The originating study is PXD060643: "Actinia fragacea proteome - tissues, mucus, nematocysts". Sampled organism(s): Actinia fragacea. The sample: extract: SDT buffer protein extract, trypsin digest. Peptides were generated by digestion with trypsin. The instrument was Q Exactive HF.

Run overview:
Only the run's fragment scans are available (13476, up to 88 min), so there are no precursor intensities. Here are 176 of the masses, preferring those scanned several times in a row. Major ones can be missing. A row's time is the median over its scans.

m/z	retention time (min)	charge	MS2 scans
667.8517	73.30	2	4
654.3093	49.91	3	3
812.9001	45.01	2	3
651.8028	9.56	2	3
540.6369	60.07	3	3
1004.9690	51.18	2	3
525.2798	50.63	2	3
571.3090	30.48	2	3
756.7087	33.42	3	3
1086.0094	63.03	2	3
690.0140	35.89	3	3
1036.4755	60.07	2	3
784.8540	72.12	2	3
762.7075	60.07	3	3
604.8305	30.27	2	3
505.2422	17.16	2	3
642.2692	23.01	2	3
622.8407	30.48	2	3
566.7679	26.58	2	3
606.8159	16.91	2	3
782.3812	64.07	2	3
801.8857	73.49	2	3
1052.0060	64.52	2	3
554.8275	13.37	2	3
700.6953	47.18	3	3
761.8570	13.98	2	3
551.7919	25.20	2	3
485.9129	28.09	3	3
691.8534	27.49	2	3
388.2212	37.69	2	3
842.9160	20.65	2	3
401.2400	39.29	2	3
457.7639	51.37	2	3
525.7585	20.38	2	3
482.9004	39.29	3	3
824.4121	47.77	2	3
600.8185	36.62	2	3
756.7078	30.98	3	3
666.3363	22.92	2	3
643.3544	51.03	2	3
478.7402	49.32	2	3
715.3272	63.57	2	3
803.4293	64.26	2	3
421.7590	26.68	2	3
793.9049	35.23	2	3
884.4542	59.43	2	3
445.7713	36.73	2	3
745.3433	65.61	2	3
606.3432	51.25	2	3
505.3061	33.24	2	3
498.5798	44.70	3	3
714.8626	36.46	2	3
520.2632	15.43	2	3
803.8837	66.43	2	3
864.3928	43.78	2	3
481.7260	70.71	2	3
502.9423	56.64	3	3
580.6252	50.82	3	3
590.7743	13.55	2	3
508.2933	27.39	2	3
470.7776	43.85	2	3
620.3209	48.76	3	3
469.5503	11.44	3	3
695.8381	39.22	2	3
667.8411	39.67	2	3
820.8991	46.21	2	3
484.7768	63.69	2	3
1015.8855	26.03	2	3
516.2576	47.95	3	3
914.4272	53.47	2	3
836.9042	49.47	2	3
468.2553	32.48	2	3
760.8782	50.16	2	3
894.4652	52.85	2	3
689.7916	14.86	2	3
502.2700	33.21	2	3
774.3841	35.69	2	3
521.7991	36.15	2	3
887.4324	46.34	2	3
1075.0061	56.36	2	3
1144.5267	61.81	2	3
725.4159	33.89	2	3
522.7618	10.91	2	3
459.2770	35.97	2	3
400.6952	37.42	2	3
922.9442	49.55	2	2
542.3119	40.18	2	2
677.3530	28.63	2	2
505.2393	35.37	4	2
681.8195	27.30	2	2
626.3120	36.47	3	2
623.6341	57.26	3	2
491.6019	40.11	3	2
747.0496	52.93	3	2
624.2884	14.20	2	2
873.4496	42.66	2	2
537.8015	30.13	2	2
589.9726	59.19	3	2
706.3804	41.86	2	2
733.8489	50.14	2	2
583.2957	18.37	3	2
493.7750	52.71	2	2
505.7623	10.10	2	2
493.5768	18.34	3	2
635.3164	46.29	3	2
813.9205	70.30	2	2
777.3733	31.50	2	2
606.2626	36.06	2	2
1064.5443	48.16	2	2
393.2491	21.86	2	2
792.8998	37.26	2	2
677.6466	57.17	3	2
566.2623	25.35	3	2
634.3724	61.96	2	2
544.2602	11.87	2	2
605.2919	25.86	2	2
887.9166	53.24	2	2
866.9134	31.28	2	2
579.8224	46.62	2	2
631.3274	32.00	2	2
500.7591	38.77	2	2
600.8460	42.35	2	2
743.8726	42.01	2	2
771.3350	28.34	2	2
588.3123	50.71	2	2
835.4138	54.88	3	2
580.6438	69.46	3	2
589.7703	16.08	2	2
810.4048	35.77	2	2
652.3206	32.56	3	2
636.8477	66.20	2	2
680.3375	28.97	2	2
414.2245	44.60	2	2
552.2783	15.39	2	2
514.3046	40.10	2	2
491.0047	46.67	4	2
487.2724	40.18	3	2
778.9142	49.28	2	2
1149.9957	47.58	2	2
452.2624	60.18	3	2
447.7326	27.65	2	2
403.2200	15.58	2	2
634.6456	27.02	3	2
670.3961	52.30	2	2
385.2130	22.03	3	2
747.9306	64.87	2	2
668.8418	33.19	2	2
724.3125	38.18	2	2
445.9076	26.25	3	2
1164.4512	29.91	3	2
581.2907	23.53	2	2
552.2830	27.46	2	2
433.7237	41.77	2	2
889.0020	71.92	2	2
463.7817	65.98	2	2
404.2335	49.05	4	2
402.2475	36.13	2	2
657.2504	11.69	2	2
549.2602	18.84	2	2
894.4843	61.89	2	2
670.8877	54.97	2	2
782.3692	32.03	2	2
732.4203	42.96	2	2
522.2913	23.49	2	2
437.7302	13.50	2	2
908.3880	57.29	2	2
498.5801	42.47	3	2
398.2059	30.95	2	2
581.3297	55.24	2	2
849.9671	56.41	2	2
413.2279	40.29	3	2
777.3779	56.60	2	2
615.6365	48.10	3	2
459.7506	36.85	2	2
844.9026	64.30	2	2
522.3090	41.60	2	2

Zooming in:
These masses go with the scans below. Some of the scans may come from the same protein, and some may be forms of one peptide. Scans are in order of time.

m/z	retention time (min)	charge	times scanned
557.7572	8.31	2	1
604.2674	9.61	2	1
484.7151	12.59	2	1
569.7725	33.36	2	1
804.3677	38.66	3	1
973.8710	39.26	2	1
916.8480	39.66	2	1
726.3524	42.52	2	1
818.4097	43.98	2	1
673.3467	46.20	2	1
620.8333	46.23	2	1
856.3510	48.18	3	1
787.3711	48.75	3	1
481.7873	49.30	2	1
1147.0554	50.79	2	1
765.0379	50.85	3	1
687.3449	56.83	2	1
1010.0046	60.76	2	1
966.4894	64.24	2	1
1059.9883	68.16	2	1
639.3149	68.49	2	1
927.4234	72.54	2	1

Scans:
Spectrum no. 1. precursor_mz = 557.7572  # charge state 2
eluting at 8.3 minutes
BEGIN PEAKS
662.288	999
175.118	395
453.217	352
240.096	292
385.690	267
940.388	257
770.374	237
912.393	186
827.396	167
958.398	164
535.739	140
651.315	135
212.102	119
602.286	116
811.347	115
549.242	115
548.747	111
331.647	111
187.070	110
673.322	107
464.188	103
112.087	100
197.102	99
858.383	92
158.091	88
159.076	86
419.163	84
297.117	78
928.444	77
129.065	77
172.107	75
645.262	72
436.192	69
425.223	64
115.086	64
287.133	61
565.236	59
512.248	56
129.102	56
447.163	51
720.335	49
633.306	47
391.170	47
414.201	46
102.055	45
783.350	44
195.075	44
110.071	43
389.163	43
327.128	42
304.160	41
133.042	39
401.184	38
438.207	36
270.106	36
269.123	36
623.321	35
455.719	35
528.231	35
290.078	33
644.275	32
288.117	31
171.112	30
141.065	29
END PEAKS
Matched peaks: 175.118: y1 +R, 304.160: y2 +E, 464.188: y3 +C[+57.0215], 565.236: y4 +T, 662.288: y5 +P, 331.647: y5++, 438.207: y7++ +GR, 240.096: b2 +[-17.0265]-QQ, 297.117: b3 +G, 453.217: b4 +R, 651.315: b6 +PT, 811.347: b7 +C[+57.0215], 940.388: b8 +E, 158.091: y1-NH3, 287.133: y2-NH3, 447.163: y3-NH3, 644.275: y5-H2O, 645.262: y5-NH3, 401.184: y6-NH3++, 858.383: y7-NH3, 436.192: b4-NH3, 633.306: b6-H2O, 212.102: a2, 269.123: a3, 425.223: a4, 623.321: a6, 783.350: a7, 912.393: a8, 548.747: prec-H2O++, 549.242: prec-NH3++, 290.078: int C[+57.0215]E, 102.055: Imm-E, 112.087: Imm-R-NH3, 133.042: Imm-C(cam)
Best candidate: [-17.0265]-QQGRPTC[+57.0215]ER
Posterior probability: 99%
Source protein: Equistatin (LOC116298417, A0A6P8I4D9, Actinia tenebrosa)

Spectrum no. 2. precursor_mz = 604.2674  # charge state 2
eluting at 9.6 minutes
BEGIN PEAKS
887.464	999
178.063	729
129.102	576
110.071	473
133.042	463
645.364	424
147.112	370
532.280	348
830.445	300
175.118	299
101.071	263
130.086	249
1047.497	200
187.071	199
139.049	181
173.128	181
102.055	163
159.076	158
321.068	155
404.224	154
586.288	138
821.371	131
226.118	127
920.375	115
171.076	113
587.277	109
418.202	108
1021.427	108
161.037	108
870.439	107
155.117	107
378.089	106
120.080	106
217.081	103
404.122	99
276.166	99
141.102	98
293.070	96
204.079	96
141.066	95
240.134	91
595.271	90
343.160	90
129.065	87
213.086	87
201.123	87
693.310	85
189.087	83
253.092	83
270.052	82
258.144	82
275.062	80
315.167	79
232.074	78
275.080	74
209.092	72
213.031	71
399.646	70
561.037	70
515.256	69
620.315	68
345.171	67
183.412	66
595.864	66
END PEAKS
Matched peaks: 175.118: y1 +R, 276.166: y2 +T, 404.224: y3 +Q, 532.280: y4 +Q, 645.364: y5 +L, 830.445: y7 +GQ, 887.464: y8 +G, 1047.497: y9 +C[+57.0215], 321.068: b2 +C[+57.0215]C[+57.0215], 378.089: b3 +G, 515.256: y4-NH3, 870.439: y8-NH3, 133.042: a1, 293.070: a2, 275.080: int C[+57.0215]GG, 101.071: Imm-Q
Best candidate: C[+57.0215]C[+57.0215]GGQLQQTR
Posterior probability: 99%
Source protein: Uncharacterized protein LOC116299068 (LOC116299068, A0A6P8I6G8, Actinia tenebrosa)

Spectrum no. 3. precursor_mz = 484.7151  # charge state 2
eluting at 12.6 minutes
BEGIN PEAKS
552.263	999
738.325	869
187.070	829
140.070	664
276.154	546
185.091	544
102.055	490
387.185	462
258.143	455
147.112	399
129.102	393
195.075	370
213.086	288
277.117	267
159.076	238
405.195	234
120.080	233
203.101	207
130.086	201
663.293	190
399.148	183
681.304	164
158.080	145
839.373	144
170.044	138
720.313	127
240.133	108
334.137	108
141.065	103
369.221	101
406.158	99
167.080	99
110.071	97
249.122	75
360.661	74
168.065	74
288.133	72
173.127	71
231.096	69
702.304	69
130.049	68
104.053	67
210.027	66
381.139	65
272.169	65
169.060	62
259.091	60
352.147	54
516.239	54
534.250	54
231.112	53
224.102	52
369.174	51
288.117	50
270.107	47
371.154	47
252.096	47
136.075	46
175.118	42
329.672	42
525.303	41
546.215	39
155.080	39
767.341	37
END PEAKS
Matched peaks: 147.112: y1 +K, 276.154: y2 +E, 405.195: y3 +E, 552.263: y4 +F, 681.304: y5 +E, 738.325: y6 +G, 839.373: y7 +T, 231.096: b2 +ET, 288.117: b3 +G, 129.102: y1-H2O, 130.086: y1-NH3, 258.143: y2-H2O, 387.185: y3-H2O, 534.250: y4-H2O, 663.293: y5-H2O, 720.313: y6-H2O, 360.661: y6-H2O++, 213.086: b2-H2O, 270.107: b3-H2O, 399.148: b4-H2O, 546.215: b5-H2O, 102.055: a1, 203.101: a2, 141.065: int TG-H2O, 159.076: int TG, 169.060: int GE-H2O, 187.070: int GE, 249.122: int EF-CO, 259.091: int EE, 277.117: int EF, 334.137: int GEF, 406.158: int EFE, 120.080: Imm-F
Best candidate: ETGEFEEK
Posterior probability: 99%
Source protein: Equistatin (LOC116298417, A0A6P8I4D9, Actinia tenebrosa)

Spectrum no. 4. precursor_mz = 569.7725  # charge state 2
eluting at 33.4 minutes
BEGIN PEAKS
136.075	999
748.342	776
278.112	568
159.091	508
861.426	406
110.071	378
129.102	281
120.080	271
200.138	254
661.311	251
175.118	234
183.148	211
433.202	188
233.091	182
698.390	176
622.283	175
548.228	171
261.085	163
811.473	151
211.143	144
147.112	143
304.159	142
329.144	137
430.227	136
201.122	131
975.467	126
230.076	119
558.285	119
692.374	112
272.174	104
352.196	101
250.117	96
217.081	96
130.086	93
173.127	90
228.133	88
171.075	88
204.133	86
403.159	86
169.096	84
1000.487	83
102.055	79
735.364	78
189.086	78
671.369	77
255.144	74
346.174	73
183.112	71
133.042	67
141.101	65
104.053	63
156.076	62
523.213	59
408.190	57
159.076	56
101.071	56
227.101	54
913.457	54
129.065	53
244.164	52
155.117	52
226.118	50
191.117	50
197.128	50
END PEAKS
Matched peaks: 175.118: y1 +R, 304.159: y2 +E, 433.202: y3 +E, 548.228: y4 +D, 661.311: y5 +L, 748.342: y6 +S, 861.426: y7 +I, 975.467: y8 +N, 278.112: b2 +YN, 261.085: b2-NH3, 250.117: a2, 173.127: int IS-CO, 183.112: int IS-H2O, 200.138: int NI-CO, 201.122: int IS, 228.133: int NI, 102.055: Imm-E, 136.075: Imm-Y
Best candidate: YNISLDEER
Posterior probability: 99%
Source protein: Acyl-coenzyme A oxidase (LOC116288718, A0A6P8HFP9, Actinia tenebrosa)

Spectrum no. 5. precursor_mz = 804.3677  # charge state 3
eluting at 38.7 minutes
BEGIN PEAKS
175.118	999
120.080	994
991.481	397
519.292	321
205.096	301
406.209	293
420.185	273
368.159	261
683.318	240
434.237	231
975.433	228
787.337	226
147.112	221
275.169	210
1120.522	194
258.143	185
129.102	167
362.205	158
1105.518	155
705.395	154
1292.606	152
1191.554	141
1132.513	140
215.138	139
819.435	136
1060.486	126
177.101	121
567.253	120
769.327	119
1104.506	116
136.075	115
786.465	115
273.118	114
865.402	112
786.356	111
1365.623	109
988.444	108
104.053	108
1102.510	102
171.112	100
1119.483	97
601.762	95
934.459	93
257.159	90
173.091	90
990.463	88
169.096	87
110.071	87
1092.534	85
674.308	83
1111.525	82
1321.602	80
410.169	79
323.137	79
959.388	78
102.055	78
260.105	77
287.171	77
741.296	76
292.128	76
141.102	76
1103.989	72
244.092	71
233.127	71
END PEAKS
Matched peaks: 147.112: y1 +K, 275.169: y2 +Q, 406.209: y3 +M, 519.292: y4 +L, 705.395: y6 +SV, 819.435: y7 +N, 934.459: y8 +D, 991.481: y9 +G, 1120.522: y10 +E, 1191.554: y11 +A, 1292.606: y12 +T, 975.433: y19++, 1060.486: y21++ +GI, 1132.513: y23++ +GS, 205.096: b2 +FG, 292.128: b3 +S, 988.444: b11, 1119.483: b12 +M, 129.102: y1-H2O, 257.159: y2-H2O, 258.143: y2-NH3, 1102.510: y10-H2O, 601.762: b13-H2O++, 177.101: a2, 171.112: int GI, 173.091: int TA, 260.105: int MQ, 102.055: Imm-E, 104.053: Imm-M, 110.071: Imm-H, 120.080: Imm-F
Best candidate: FGSGIAGSHSSMTAEGDNSVLMQK
Posterior probability: 99%
Source protein: Acyl-coenzyme A oxidase (LOC116288718, A0A6P8HFP9, Actinia tenebrosa)

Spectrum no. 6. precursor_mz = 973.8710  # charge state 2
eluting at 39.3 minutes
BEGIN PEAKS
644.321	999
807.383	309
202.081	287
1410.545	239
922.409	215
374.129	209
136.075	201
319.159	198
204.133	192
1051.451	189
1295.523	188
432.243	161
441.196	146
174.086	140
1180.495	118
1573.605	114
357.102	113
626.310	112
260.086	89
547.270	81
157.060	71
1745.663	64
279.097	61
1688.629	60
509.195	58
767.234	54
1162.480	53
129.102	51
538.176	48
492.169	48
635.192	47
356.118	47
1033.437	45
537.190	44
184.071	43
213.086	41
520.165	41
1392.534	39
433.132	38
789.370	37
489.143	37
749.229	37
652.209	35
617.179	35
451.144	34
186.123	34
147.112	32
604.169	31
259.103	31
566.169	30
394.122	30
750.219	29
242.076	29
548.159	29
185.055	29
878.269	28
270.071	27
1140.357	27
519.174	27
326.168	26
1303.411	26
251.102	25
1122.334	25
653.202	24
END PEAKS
Matched peaks: 147.112: y1 +K, 204.133: y2 +G, 319.159: y3 +D, 432.243: y4 +L, 547.270: y5 +D, 644.321: y6 +P, 807.383: y7 +Y, 922.409: y8 +D, 1051.451: y9 +E, 1180.495: y10 +E, 1295.523: y11 +D, 1410.545: y12 +D, 1573.605: y13 +Y, 1688.629: y14 +D, 1745.663: y15 +G, 202.081: b2 +NS, 259.103: b3 +G, 374.129: b4 +D, 537.190: b5 +Y, 1140.357: b10, 1303.411: b11 +Y, 129.102: y1-H2O, 186.123: y2-H2O, 626.310: y6-H2O, 789.370: y7-H2O, 1033.437: y9-H2O, 1162.480: y10-H2O, 1392.534: y12-H2O, 184.071: b2-H2O, 185.055: b2-NH3, 242.076: b3-NH3, 356.118: b4-H2O, 357.102: b4-NH3, 520.165: b5-NH3, 635.192: b6-NH3, 749.229: b7-H2O, 750.219: b7-NH3, 878.269: b8-H2O, 1122.334: b10-H2O, 174.086: a2, 509.195: a5, 213.086: int PD, 251.102: int DY-CO, 260.086: int SGD, 279.097: int DY, 326.168: int PDL, 394.122: int DYD, 441.196: int PDLD, 451.144: int GDYD, 489.143: int DDEE, 136.075: Imm-Y
Best candidate: NSGDYDDEEDYPDLDGK
Posterior probability: 99%
Source protein: Allograft inflammatory factor 1-like isoform X1 (LOC116296482, A0A6P8I5U8, Actinia tenebrosa)

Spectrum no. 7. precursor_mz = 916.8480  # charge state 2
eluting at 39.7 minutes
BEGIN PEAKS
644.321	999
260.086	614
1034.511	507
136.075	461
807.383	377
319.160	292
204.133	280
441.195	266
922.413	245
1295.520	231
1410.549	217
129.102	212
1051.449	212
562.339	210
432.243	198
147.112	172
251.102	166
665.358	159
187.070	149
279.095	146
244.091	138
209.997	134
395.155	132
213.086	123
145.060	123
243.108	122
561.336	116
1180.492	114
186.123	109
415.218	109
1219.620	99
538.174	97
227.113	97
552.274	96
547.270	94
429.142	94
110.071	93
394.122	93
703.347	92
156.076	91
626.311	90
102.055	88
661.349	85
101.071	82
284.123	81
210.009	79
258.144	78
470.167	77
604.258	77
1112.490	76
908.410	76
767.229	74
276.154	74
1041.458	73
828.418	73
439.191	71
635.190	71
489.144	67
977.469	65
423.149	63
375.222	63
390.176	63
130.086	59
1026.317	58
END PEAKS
Relative to scan 6, the neutral mass is about 114.05 Da lighter. Recurring here: scan 6's y5, y6, y7, y8, y9, y10, y11 and y12. Moved by the same mass: that scan's b3 to 145.060 (b2 here), b4 to 260.086 (b3 here), b5 to 423.149 (b4 here), b10 to 1026.317 (b9 here).
Matched peaks: 147.112: y1 +K, 204.133: y2 +G, 319.160: y3 +D, 432.243: y4 +L, 547.270: y5 +D, 644.321: y6 +P, 807.383: y7 +Y, 922.413: y8 +D, 1051.449: y9 +E, 1180.492: y10 +E, 1295.520: y11 +D, 1410.549: y12 +D, 145.060: b2 +SG, 260.086: b3 +D, 423.149: b4 +Y, 538.174: b5 +D, 1026.317: b9, 129.102: y1-H2O, 130.086: y1-NH3, 186.123: y2-H2O, 415.218: y4-NH3, 626.311: y6-H2O, 635.190: b6-H2O, 395.155: a4, 213.086: int PD, 251.102: int DY-CO, 279.095: int DY, 394.122: int DYD, 441.195: int PDLD, 489.144: int DDEE, 102.055: Imm-E, 136.075: Imm-Y
Best candidate: SGDYDDEEDYPDLDGK
Posterior probability: 99%
Source protein: Allograft inflammatory factor 1-like isoform X1 (LOC116296482, A0A6P8I5U8, Actinia tenebrosa)

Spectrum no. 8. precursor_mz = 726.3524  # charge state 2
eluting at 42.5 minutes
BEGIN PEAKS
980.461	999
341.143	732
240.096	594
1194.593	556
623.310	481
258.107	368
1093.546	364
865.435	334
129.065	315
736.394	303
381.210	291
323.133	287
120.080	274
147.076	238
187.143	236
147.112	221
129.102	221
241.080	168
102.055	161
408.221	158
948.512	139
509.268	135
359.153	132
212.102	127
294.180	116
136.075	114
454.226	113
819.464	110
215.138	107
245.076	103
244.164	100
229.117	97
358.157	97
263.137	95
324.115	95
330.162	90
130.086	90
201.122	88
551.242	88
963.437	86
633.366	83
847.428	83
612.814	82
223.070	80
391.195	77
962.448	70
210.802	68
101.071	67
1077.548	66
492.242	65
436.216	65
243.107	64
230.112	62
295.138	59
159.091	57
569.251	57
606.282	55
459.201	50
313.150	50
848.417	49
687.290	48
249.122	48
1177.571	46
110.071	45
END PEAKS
Matched peaks: 147.112: y1 +K, 294.180: y2 +F, 381.210: y3 +S, 509.268: y4 +Q, 623.310: y5 +N, 736.394: y6 +I, 865.435: y7 +E, 980.461: y8 +D, 1093.546: y9 +L, 1194.593: y10 +T, 258.107: b2 +EQ, 359.153: b3 +T, 129.102: y1-H2O, 130.086: y1-NH3, 492.242: y4-NH3, 606.282: y5-NH3, 847.428: y7-H2O, 848.417: y7-NH3, 962.448: y8-H2O, 963.437: y8-NH3, 1177.571: y10-NH3, 240.096: b2-H2O, 241.080: b2-NH3, 341.143: b3-H2O, 454.226: b4-H2O, 569.251: b5-H2O, 102.055: a1, 230.112: a2, 187.143: int TL-CO, 201.122: int LD-CO, 215.138: int TL, 229.117: int LD, 243.107: int NQ, 245.076: int DE, 330.162: int TLD, 358.157: int LDE, 101.071: Imm-Q, 120.080: Imm-F
Best candidate: EQTLDEINQSFK
Posterior probability: 99%
Source protein: Allograft inflammatory factor 1-like isoform X1 (LOC116296482, A0A6P8I5U8, Actinia tenebrosa)

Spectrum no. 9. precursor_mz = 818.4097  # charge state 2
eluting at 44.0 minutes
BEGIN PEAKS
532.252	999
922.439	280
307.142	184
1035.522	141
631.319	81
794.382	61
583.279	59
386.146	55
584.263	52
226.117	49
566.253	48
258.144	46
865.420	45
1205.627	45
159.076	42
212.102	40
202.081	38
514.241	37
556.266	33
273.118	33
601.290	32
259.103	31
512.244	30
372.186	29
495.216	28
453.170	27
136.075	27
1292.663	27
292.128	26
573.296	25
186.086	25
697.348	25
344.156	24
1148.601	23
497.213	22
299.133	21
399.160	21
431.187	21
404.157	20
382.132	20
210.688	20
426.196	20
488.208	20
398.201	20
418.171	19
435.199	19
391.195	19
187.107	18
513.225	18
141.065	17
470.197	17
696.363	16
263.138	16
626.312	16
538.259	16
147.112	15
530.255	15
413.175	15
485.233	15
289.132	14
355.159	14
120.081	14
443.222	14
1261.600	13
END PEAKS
Matched peaks: 147.112: y1 +K, 307.142: y2 +C[+57.0215], 435.199: y3 +Q, 532.252: y4 +P, 631.319: y5 +V, 794.382: y6 +Y, 865.420: y7 +A, 922.439: y8 +G, 1035.522: y9 +I, 1148.601: y10 +L, 1205.627: y11 +G, 1292.663: y12 +S, 159.076: b2 +AS, 344.156: b4 +AN, 431.187: b5 +S, 488.208: b6 +G, 601.290: b7 +L, 289.132: y2-H2O, 418.171: y3-NH3, 514.241: y4-H2O, 141.065: b2-H2O, 212.102: b3-H2O, 413.175: b5-H2O, 470.197: b6-H2O, 583.279: b7-H2O, 584.263: b7-NH3, 696.363: b8-H2O, 697.348: b8-NH3, 573.296: a7, 186.086: int AN, 202.081: int NS, 226.117: int PQ, 258.144: int SGL, 259.103: int NSG, 263.138: int YV, 273.118: int SAN, 292.128: int GAY, 372.186: int NSGL, 386.146: int PQC[+57.0215], 391.195: int GAYV, 136.075: Imm-Y
Best candidate: ASANSGLIGAYVPQC[+57.0215]K
Posterior probability: 99%
Source protein: Equistatin (LOC116298417, A0A6P8I4D9, Actinia tenebrosa)

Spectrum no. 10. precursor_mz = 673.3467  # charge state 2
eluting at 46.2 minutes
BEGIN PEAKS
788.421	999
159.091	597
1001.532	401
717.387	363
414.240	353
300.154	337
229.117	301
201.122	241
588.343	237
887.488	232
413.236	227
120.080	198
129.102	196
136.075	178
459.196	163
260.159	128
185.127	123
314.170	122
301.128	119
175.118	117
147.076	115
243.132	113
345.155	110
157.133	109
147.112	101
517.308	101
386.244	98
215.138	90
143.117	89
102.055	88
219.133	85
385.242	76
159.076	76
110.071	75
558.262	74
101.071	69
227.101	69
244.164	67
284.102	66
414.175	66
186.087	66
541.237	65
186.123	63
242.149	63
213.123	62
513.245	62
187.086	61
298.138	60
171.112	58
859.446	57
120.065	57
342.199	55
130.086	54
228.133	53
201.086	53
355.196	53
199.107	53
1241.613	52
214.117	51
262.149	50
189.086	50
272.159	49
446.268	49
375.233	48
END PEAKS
Matched peaks: 175.118: y1 +R, 262.149: y2 +S, 375.233: y3 +I, 446.268: y4 +A, 517.308: y5 +A, 588.343: y6 +A, 717.387: y7 +E, 788.421: y8 +A, 887.488: y9 +V, 1001.532: y10 +N, 159.076: b2 +TG, 345.155: b3 +W, 459.196: b4 +N, 558.262: b5 +V, 541.237: b5-NH3, 143.117: int VA-CO, 157.133: int AI-CO, 171.112: int VA, 185.127: int AI, 186.123: int NV-CO, 201.086: int AE, 201.122: int IS, 214.117: int NV, 272.159: int AIS, 300.154: int VAE, 301.128: int WN, 102.055: Imm-E, 159.091: Imm-W
Best candidate: TGWNVAEAAAISR
Posterior probability: 99%
Source protein: Acyl-coenzyme A oxidase (LOC116288718, A0A6P8HFP9, Actinia tenebrosa)

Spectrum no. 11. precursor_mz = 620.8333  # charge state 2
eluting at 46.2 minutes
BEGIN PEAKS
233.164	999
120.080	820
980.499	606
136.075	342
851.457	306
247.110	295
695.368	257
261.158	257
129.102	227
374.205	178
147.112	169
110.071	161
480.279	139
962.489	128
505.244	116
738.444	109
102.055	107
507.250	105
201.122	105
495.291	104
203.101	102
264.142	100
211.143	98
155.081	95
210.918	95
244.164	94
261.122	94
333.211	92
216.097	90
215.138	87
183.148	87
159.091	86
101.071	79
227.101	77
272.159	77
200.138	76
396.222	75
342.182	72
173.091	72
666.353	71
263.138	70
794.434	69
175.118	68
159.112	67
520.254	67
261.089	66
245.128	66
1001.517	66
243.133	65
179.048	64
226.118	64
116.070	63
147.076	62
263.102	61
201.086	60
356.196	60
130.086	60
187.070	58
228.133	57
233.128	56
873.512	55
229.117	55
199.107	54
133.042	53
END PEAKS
Matched peaks: 147.112: y1 +K, 333.211: y3 +SV, 480.279: y4 +F, 695.368: y6 +SQ, 794.434: y7 +V, 851.457: y8 +G, 980.499: y9 +E, 261.158: b2 +FI, 129.102: y1-H2O, 130.086: y1-NH3, 962.489: y9-H2O, 233.164: a2, 187.070: int EG, 215.138: int IE-CO, 216.097: int SQ, 243.133: int IE, 101.071: Imm-Q, 102.055: Imm-E, 120.080: Imm-F
Best candidate: FIEGVSQFSVK
Posterior probability: 99%
Source protein: Calcineurin subunit B type 1 (LOC116295216, A0A6P8HR40, Actinia tenebrosa)

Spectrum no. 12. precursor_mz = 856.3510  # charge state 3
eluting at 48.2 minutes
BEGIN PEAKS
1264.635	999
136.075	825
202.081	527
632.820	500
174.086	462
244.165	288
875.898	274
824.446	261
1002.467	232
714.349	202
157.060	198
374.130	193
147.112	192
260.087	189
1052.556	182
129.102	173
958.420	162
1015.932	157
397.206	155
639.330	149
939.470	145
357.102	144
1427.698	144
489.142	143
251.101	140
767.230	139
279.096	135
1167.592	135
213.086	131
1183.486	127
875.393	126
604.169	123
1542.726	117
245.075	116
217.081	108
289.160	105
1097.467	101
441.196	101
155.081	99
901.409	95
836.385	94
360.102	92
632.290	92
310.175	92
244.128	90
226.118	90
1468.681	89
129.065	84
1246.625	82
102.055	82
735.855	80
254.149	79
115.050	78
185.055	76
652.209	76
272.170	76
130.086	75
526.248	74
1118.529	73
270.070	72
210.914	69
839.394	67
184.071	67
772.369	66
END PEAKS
Relative to scan 6, the neutral mass is about 620.30 Da heavier. The peaks in common include that scan's b2, b4 and y1. Moved by the same mass: scan 6's y2 to 824.446 (y7 here), y3 to 939.470 (y8 here), y4 to 1052.556 (y9 here), y5 to 1167.592 (y10 here), y6 to 1264.635 (y11 here).
Matched peaks: 147.112: y1 +K, 310.175: y2 +Y, 397.206: y3 +S, 526.248: y4 +E, 639.330: y5 +L, 824.446: y7 +GK, 939.470: y8 +D, 1052.556: y9 +L, 1167.592: y10 +D, 1264.635: y11 +P, 632.820: y11++, 1427.698: y12 +Y, 714.349: y12++, 1542.726: y13 +D, 836.385: y14++ +E, 958.420: y16++ +DE, 1015.932: y17++ +D, 1097.467: y18++ +Y, 1183.486: y20++ +GD, 202.081: b2 +NS, 374.130: b4 +GD, 129.102: y1-H2O, 130.086: y1-NH3, 1246.625: y11-H2O, 184.071: b2-H2O, 185.055: b2-NH3, 357.102: b4-NH3, 174.086: a2, 213.086: int PD, 217.081: int ES, 245.075: int DE, 251.101: int SY, 260.087: int SGD, 279.096: int DY, 360.102: int DDE, 441.196: int PDLD, 489.142: int DDEE, 102.055: Imm-E, 136.075: Imm-Y
Best candidate: NSGDYDDEEDYPDLDGKLESYK
Posterior probability: 90%
Source protein: Allograft inflammatory factor 1-like isoform X1 (LOC116296482, A0A6P8I5U8, Actinia tenebrosa)

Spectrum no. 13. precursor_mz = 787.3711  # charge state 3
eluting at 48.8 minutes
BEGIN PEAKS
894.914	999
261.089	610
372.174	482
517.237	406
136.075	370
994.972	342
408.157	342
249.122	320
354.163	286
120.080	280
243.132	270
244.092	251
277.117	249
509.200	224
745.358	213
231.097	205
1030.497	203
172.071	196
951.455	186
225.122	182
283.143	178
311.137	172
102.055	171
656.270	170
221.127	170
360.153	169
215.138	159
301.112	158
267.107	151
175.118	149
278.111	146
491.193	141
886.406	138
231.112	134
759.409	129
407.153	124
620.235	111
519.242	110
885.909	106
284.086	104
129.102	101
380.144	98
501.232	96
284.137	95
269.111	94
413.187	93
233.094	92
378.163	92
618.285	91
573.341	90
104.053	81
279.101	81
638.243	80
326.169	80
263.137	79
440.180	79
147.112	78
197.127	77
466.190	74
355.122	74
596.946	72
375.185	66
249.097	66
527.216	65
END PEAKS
Matched peaks: 175.118: y1 +R, 573.341: y4 +EIR, 759.409: y6 +AD, 745.358: y12++, 894.914: y15++ +PSD, 951.455: y16++ +L, 994.972: y17++ +S, 1030.497: y18++ +A, 172.071: b2 +GN, 301.112: b3 +E, 885.909: y15-H2O++, 886.406: y15-NH3++, 284.086: b3-NH3, 355.122: b4-NH3, 102.055: Imm-E, 104.053: Imm-M, 120.080: Imm-F
Best candidate: GNEASLPSDMVTHFDADEIRR
Posterior probability: 90%
Source protein: Calcineurin subunit B type 1 (LOC116295216, A0A6P8HR40, Actinia tenebrosa)

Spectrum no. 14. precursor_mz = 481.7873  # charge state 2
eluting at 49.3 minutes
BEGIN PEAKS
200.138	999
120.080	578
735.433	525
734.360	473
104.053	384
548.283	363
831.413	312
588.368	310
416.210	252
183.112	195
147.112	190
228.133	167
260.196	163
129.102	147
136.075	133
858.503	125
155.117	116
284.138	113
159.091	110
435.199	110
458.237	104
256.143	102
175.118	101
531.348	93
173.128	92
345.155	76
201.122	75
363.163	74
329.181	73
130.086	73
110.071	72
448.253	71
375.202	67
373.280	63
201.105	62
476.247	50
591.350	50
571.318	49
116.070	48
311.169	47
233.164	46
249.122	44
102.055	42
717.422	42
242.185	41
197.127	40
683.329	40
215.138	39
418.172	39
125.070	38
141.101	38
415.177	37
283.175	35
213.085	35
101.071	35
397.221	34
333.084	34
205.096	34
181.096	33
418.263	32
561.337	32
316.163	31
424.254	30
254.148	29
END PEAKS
Matched peaks: 147.112: y1 +K, 260.196: y2 +L, 373.280: y3 +I, 531.348: y5 +GT, 588.368: y6 +G, 735.433: y7 +F, 228.133: b2 +NL, 375.202: b3 +F, 129.102: y1-H2O, 130.086: y1-NH3, 242.185: y2-H2O, 717.422: y7-H2O, 200.138: a2, 197.127: int TI-H2O, 205.096: int FG, 215.138: int TI, 329.181: int GGTI, 363.163: int FGGT, 120.080: Imm-F
Best candidate: NLFGGTILK
Posterior probability: 99%
Source protein: Acyl-coenzyme A oxidase (LOC116288718, A0A6P8HFP9, Actinia tenebrosa)

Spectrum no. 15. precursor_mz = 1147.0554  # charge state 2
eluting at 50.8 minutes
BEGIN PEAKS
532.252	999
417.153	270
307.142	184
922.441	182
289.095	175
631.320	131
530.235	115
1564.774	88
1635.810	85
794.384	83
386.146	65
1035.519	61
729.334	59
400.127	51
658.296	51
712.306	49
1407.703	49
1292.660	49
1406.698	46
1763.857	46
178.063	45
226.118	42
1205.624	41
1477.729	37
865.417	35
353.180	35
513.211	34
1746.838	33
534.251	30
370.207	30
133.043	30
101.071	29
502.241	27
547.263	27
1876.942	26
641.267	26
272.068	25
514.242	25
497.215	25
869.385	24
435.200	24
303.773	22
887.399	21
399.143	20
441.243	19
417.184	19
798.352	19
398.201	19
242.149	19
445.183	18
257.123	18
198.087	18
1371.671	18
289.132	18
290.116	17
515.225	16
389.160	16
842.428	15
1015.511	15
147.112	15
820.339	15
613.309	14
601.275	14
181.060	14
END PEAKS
Compared with scan 9, this peptide measures about 657.29 Da heavier. Recurring here: scan 9's y4, y5, y6, y7, y8, y9, y11 and y12.
Matched peaks: 147.112: y1 +K, 307.142: y2 +C[+57.0215], 435.200: y3 +Q, 532.252: y4 +P, 631.320: y5 +V, 794.384: y6 +Y, 865.417: y7 +A, 922.441: y8 +G, 1035.519: y9 +I, 1205.624: y11 +GL, 1292.660: y12 +S, 1406.698: y13 +N, 1477.729: y14 +A, 1564.774: y15 +S, 1635.810: y16 +A, 1763.857: y17 +Q, 1876.942: y18 +L, 289.095: b2 +C[+57.0215]Q, 417.153: b3 +Q, 530.235: b4 +L, 658.296: b5 +Q, 729.334: b6 +A, 887.399: b8 +SA, 1371.671: b13, 289.132: y2-H2O, 290.116: y2-NH3, 514.242: y4-H2O, 515.225: y4-NH3, 1746.838: y17-NH3, 272.068: b2-NH3, 399.143: b3-H2O, 400.127: b3-NH3, 513.211: b4-NH3, 641.267: b5-NH3, 712.306: b6-NH3, 798.352: b7-H2O, 869.385: b8-H2O, 133.043: a1, 389.160: a3, 502.241: a4, 226.118: int PQ, 242.149: int QL, 257.123: int QQ, 370.207: int QQL, 386.146: int PQC[+57.0215], 441.243: int QLQA, 101.071: Imm-Q, 1407.703: y13 13C
Best candidate: C[+57.0215]QQLQASANSGLIGAYVPQC[+57.0215]K
Posterior probability: 99%
Source protein: Equistatin (LOC116298417, A0A6P8I4D9, Actinia tenebrosa)

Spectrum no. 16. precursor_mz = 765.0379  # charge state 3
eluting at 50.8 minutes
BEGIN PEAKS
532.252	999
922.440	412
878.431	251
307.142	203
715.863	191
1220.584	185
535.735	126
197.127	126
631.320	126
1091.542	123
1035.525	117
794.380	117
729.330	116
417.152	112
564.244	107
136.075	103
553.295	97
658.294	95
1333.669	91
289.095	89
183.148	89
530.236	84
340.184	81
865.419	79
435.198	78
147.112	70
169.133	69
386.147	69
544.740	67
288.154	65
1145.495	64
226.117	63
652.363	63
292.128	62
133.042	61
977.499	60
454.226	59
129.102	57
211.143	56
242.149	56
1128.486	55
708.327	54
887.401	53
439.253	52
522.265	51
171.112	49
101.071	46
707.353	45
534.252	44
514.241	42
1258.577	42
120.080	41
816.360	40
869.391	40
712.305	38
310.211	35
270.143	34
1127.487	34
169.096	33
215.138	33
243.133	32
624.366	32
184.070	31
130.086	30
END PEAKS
Same neutral mass as scan 15, at another charge and at about the same time. Recurring here: scan 15's y2, y3, y4, y5, y6, y7, y8 and y9.
Matched peaks: 147.112: y1 +K, 307.142: y2 +C[+57.0215], 435.198: y3 +Q, 532.252: y4 +P, 631.320: y5 +V, 794.380: y6 +Y, 865.419: y7 +A, 922.440: y8 +G, 1035.525: y9 +I, 289.095: b2 +C[+57.0215]Q, 417.152: b3 +Q, 530.236: b4 +L, 658.294: b5 +Q, 729.330: b6 +A, 816.360: b7 +S, 887.401: b8 +A, 1145.495: b11 +NSG, 1258.577: b12 +L, 129.102: y1-H2O, 130.086: y1-NH3, 514.241: y4-H2O, 712.305: b6-NH3, 869.391: b8-H2O, 1127.487: b11-H2O, 133.042: a1, 169.133: int VP-CO, 171.112: int GL, 197.127: int VP, 226.117: int PQ, 242.149: int QL, 292.128: int GAY, 386.147: int PQC[+57.0215], 101.071: Imm-Q, 136.075: Imm-Y
Best candidate: C[+57.0215]QQLQASANSGLIGAYVPQC[+57.0215]K
Posterior probability: 99%
Source protein: Equistatin (LOC116298417, A0A6P8I4D9, Actinia tenebrosa)

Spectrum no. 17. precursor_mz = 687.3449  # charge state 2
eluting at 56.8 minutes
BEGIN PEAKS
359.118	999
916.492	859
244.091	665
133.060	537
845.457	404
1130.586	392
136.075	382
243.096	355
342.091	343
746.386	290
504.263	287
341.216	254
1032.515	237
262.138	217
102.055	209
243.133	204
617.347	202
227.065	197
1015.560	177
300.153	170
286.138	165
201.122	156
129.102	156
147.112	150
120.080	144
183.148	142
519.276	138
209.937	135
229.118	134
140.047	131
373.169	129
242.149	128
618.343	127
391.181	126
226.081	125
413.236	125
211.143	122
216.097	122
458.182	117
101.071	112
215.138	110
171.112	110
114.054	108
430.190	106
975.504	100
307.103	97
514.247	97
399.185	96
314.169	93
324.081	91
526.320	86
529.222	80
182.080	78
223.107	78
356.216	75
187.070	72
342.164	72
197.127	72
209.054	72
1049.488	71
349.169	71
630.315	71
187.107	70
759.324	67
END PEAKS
Matched peaks: 147.112: y1 +K, 262.138: y2 +D, 391.181: y3 +E, 504.263: y4 +L, 617.347: y5 +I, 746.386: y6 +E, 845.457: y7 +V, 916.492: y8 +A, 1015.560: y9 +V, 1130.586: y10 +D, 244.091: b2 +DQ, 359.118: b3 +D, 458.182: b4 +V, 529.222: b5 +A, 129.102: y1-H2O, 373.169: y3-H2O, 226.081: b2-H2O, 227.065: b2-NH3, 342.091: b3-NH3, 216.097: a2, 430.190: a4, 171.112: int VA, 201.122: int VE-CO, 215.138: int EI-CO, 229.118: int VE, 243.133: int EI, 286.138: int DVA, 300.153: int AVE, 356.216: int EIL, 413.236: int AVEI, 101.071: Imm-Q, 102.055: Imm-E
Best candidate: DQDVAVEILEDK
Posterior probability: 99%
Source protein: Aminomethyltransferase (LOC116301410, A0A6P8IHP3, Actinia tenebrosa)

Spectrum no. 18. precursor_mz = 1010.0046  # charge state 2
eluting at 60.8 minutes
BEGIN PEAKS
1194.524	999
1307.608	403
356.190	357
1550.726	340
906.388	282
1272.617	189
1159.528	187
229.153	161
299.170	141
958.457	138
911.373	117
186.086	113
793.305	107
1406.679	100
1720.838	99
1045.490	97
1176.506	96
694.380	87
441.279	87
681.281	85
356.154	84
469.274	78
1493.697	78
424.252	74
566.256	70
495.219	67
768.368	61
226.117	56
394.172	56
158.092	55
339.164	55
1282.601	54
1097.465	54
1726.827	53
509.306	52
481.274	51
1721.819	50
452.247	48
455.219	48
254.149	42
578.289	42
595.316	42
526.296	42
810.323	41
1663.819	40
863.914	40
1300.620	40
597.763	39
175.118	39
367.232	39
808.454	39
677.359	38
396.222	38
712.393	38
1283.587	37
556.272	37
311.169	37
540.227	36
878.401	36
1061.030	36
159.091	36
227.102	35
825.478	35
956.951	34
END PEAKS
Matched peaks: 1307.608: y12, 1406.679: y13 +V, 1493.697: y14 +S, 1550.726: y15 +G, 1663.819: y16 +I, 1720.838: y17 +G, 186.086: b2 +NA, 299.170: b3 +L, 356.190: b4 +G, 469.274: b5 +I, 526.296: b6 +G, 712.393: b8 +SV, 339.164: b4-NH3, 452.247: b5-NH3, 595.316: b7-H2O, 694.380: b8-H2O, 158.092: a2, 441.279: a5
Best candidate: NALGIGSVRPSITEDATCSK
Posterior probability: 85%
Source protein: Testin-like (LOC116301241, A0A6P8IHD7, Actinia tenebrosa)

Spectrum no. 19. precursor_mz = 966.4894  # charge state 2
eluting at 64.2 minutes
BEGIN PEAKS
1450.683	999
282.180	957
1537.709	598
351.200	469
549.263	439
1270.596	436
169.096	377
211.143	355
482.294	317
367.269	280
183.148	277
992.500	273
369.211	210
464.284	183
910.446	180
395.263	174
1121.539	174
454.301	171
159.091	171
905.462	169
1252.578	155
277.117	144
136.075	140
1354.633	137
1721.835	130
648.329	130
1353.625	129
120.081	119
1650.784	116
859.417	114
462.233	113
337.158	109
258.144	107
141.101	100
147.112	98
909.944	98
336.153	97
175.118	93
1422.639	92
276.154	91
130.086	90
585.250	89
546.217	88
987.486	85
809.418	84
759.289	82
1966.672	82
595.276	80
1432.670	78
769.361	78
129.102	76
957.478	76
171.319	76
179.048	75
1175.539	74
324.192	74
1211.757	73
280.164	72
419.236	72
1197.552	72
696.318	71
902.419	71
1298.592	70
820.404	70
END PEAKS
Matched peaks: 147.112: y1 +K, 276.154: y2 +E, 462.233: y3 +W, 549.263: y4 +S, 648.329: y5 +V, 905.462: y8 +GSI, 992.500: y9 +S, 1121.539: y10 +E, 1252.578: y11 +M, 1353.625: y12 +T, 1450.683: y13 +P, 1537.709: y14 +S, 769.361: y14++, 1650.784: y15 +L, 1721.835: y16 +A, 909.944: y17++ +P, 211.143: b2 +LP, 282.180: b3 +A, 395.263: b4 +L, 482.294: b5 +S, 129.102: y1-H2O, 130.086: y1-NH3, 258.144: y2-H2O, 1432.670: y13-H2O, 464.284: b5-H2O, 183.148: a2, 367.269: a4, 454.301: a5, 957.478: prec-H2O++, 141.101: int PA-CO, 169.096: int PA, 369.211: int PALS, 546.217: int PTMES, 159.091: Imm-W, 910.446: y17++ 13C, 1354.633: y12 13C
Best candidate: LPALSPTMESGSIVSWEK
Posterior probability: 99%
Source protein: Acetyltransferase component of pyruvate dehydrogenase complex (LOC116297632, A0A6P8I1U6, Actinia tenebrosa)

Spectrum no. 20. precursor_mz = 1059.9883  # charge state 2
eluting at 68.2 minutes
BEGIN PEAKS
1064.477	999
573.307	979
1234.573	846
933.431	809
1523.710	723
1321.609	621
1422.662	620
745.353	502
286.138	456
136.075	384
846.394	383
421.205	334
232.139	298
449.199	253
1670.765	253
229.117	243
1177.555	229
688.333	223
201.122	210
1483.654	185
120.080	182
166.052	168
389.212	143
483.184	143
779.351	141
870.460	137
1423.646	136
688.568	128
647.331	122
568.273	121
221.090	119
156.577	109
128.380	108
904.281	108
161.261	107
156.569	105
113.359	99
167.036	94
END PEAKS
Matched peaks: 232.139: y2 +GR, 573.307: y6, 688.333: y7 +N[+0.9840], 745.353: y8 +G, 846.394: y9 +T, 933.431: y10 +S, 1064.477: y11 +M, 1177.555: y12 +L, 1234.573: y13 +G, 1321.609: y14 +S, 1422.662: y15 +T, 1523.710: y16 +T, 1670.765: y17 +F, 229.117: b2 +DL, 286.138: b3 +G, 449.199: b4 +Y, 201.122: a2, 421.205: a4, 221.090: int GY, 120.080: Imm-F, 136.075: Imm-Y
Best candidate: DLGYFTTSGLMSTGN[+0.9840]GANVGR
Posterior probability: 98%
Source protein: Acyl-coenzyme A oxidase (LOC116288718, A0A6P8HFP9, Actinia tenebrosa)

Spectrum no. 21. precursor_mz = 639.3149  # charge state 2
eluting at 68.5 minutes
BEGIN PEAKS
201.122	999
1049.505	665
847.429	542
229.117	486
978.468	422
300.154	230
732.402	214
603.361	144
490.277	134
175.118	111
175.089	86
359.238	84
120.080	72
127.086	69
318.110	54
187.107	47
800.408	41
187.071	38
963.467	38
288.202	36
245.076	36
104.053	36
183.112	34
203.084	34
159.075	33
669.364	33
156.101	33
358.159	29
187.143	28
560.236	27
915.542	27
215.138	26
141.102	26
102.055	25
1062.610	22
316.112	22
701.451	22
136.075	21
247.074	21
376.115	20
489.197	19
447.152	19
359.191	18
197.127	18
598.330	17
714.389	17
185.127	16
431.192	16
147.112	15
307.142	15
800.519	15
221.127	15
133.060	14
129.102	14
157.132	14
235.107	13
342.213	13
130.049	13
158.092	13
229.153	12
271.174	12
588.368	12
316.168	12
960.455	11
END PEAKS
Matched peaks: 175.118: y1 +R, 288.202: y2 +I, 359.238: y3 +A, 490.277: y4 +M, 603.361: y5 +L, 732.402: y6 +E, 847.429: y7 +D, 978.468: y8 +M, 1049.505: y9 +A, 229.117: b2 +DI, 300.154: b3 +A, 431.192: b4 +M, 158.092: y1-NH3, 271.174: y2-NH3, 342.213: y3-NH3, 714.389: y6-H2O, 960.455: y8-H2O, 201.122: a2, 157.132: int IA-CO, 175.089: int AM-CO, 185.127: int IA, 203.084: int AM, 245.076: int DE, 247.074: int MD, 316.168: int IAM, 318.110: int AMD, 358.159: int DEL, 376.115: int MDE, 447.152: int AMDE, 489.197: int MDEL, 102.055: Imm-E, 104.053: Imm-M
Best candidate: DIAMDELMAIR
Posterior probability: 99%
Source protein: Acetyltransferase component of pyruvate dehydrogenase complex (LOC116297632, A0A6P8I1U6, Actinia tenebrosa)

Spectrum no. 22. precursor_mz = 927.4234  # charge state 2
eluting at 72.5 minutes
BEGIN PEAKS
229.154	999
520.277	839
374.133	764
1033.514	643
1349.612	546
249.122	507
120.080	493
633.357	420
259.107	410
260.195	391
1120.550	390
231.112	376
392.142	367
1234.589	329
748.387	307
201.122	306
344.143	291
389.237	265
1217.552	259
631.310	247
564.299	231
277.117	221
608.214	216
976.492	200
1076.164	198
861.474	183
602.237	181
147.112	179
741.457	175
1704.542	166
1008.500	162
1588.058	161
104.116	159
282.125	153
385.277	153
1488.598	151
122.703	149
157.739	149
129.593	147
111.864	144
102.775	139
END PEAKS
Matched peaks: 147.112: y1 +K, 260.195: y2 +L, 389.237: y3 +E, 520.277: y4 +M, 633.357: y5 +I, 748.387: y6 +D, 861.474: y7 +I, 976.492: y8 +D, 1033.514: y9 +G, 1120.550: y10 +S, 1234.589: y11 +N, 1349.612: y12 +D, 277.117: b2 +EF, 392.142: b3 +D, 1217.552: y11-NH3, 259.107: b2-H2O, 374.133: b3-H2O, 602.237: b5-H2O, 249.122: a2, 344.143: int DLD, 120.080: Imm-F
Best candidate: EFDLDNSGDIDIMELK
Posterior probability: 99%
Source protein: Allograft inflammatory factor 1-like isoform X1 (LOC116296482, A0A6P8I5U8, Actinia tenebrosa)

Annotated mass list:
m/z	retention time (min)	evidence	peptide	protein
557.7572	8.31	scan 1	[-17.0265]-QQGRPTC[+57.0215]ER	Equistatin (A0A6P8I4D9)
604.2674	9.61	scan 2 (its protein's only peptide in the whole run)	C[+57.0215]C[+57.0215]GGQLQQTR	Uncharacterized protein LOC116299068 (A0A6P8I6G8) (rests on one peptide)
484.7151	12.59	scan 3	ETGEFEEK	Equistatin (A0A6P8I4D9)
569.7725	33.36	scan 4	YNISLDEER	Acyl-coenzyme A oxidase (A0A6P8HFP9)
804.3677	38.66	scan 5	FGSGIAGSHSSMTAEGDNSVLMQK	Acyl-coenzyme A oxidase (A0A6P8HFP9)
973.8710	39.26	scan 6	NSGDYDDEEDYPDLDGK	Allograft inflammatory factor 1-like isoform X1 (A0A6P8I5U8)
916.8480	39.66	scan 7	SGDYDDEEDYPDLDGK	Allograft inflammatory factor 1-like isoform X1 (A0A6P8I5U8)
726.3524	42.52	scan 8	EQTLDEINQSFK	Allograft inflammatory factor 1-like isoform X1 (A0A6P8I5U8)
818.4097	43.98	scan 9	ASANSGLIGAYVPQC[+57.0215]K	Equistatin (A0A6P8I4D9)
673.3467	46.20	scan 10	TGWNVAEAAAISR	Acyl-coenzyme A oxidase (A0A6P8HFP9)
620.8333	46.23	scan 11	FIEGVSQFSVK	Calcineurin subunit B type 1 (A0A6P8HR40)
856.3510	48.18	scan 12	NSGDYDDEEDYPDLDGKLESYK	Allograft inflammatory factor 1-like isoform X1 (A0A6P8I5U8)
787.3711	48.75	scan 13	GNEASLPSDMVTHFDADEIRR	Calcineurin subunit B type 1 (A0A6P8HR40)
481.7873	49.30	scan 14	NLFGGTILK	Acyl-coenzyme A oxidase (A0A6P8HFP9)
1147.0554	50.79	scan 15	C[+57.0215]QQLQASANSGLIGAYVPQC[+57.0215]K	Equistatin (A0A6P8I4D9)
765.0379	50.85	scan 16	C[+57.0215]QQLQASANSGLIGAYVPQC[+57.0215]K	Equistatin (A0A6P8I4D9)
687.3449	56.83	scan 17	DQDVAVEILEDK	Aminomethyltransferase (A0A6P8IHP3)
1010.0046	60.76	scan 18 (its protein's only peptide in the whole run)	NALGIGSVRPSITEDATCSK	Testin-like (A0A6P8IHD7) (rests on one peptide)
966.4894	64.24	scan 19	LPALSPTMESGSIVSWEK	Acetyltransferase component of pyruvate dehydrogenase complex (A0A6P8I1U6)
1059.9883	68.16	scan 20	DLGYFTTSGLMSTGN[+0.9840]GANVGR	Acyl-coenzyme A oxidase (A0A6P8HFP9)
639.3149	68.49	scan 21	DIAMDELMAIR	Acetyltransferase component of pyruvate dehydrogenase complex (A0A6P8I1U6)
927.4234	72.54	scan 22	EFDLDNSGDIDIMELK	Allograft inflammatory factor 1-like isoform X1 (A0A6P8I5U8)

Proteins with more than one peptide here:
- Scans 1, 3, 9, 15 and 16: 4 peptides of Equistatin (LOC116298417, A0A6P8I4D9, Actinia tenebrosa). These scans cover residues 21-49 and 141-149 of its 215 residues.
- Scans 4, 5, 10, 14 and 20: 5 peptides of Acyl-coenzyme A oxidase (LOC116288718, A0A6P8HFP9, Actinia tenebrosa). These scans cover residues 108-116, 167-175, 442-454, 468-491 and 616-636 of its 688 residues.
- Scans 6, 7, 8, 12 and 22: 5 peptides of Allograft inflammatory factor 1-like isoform X1 (LOC116296482, A0A6P8I5U8, Actinia tenebrosa). These scans cover residues 20-53 and 58-73 of its 160 residues.
- Scans 11 and 13: 2 peptides of Calcineurin subunit B type 1 (LOC116295216, A0A6P8HR40, Actinia tenebrosa). These scans cover residues 2-22 and 75-85 of its 170 residues.
- Scans 19 and 21: 2 peptides of Acetyltransferase component of pyruvate dehydrogenase complex (LOC116297632, A0A6P8I1U6, Actinia tenebrosa). These scans cover residues 74-91 and 301-311 of its 498 residues.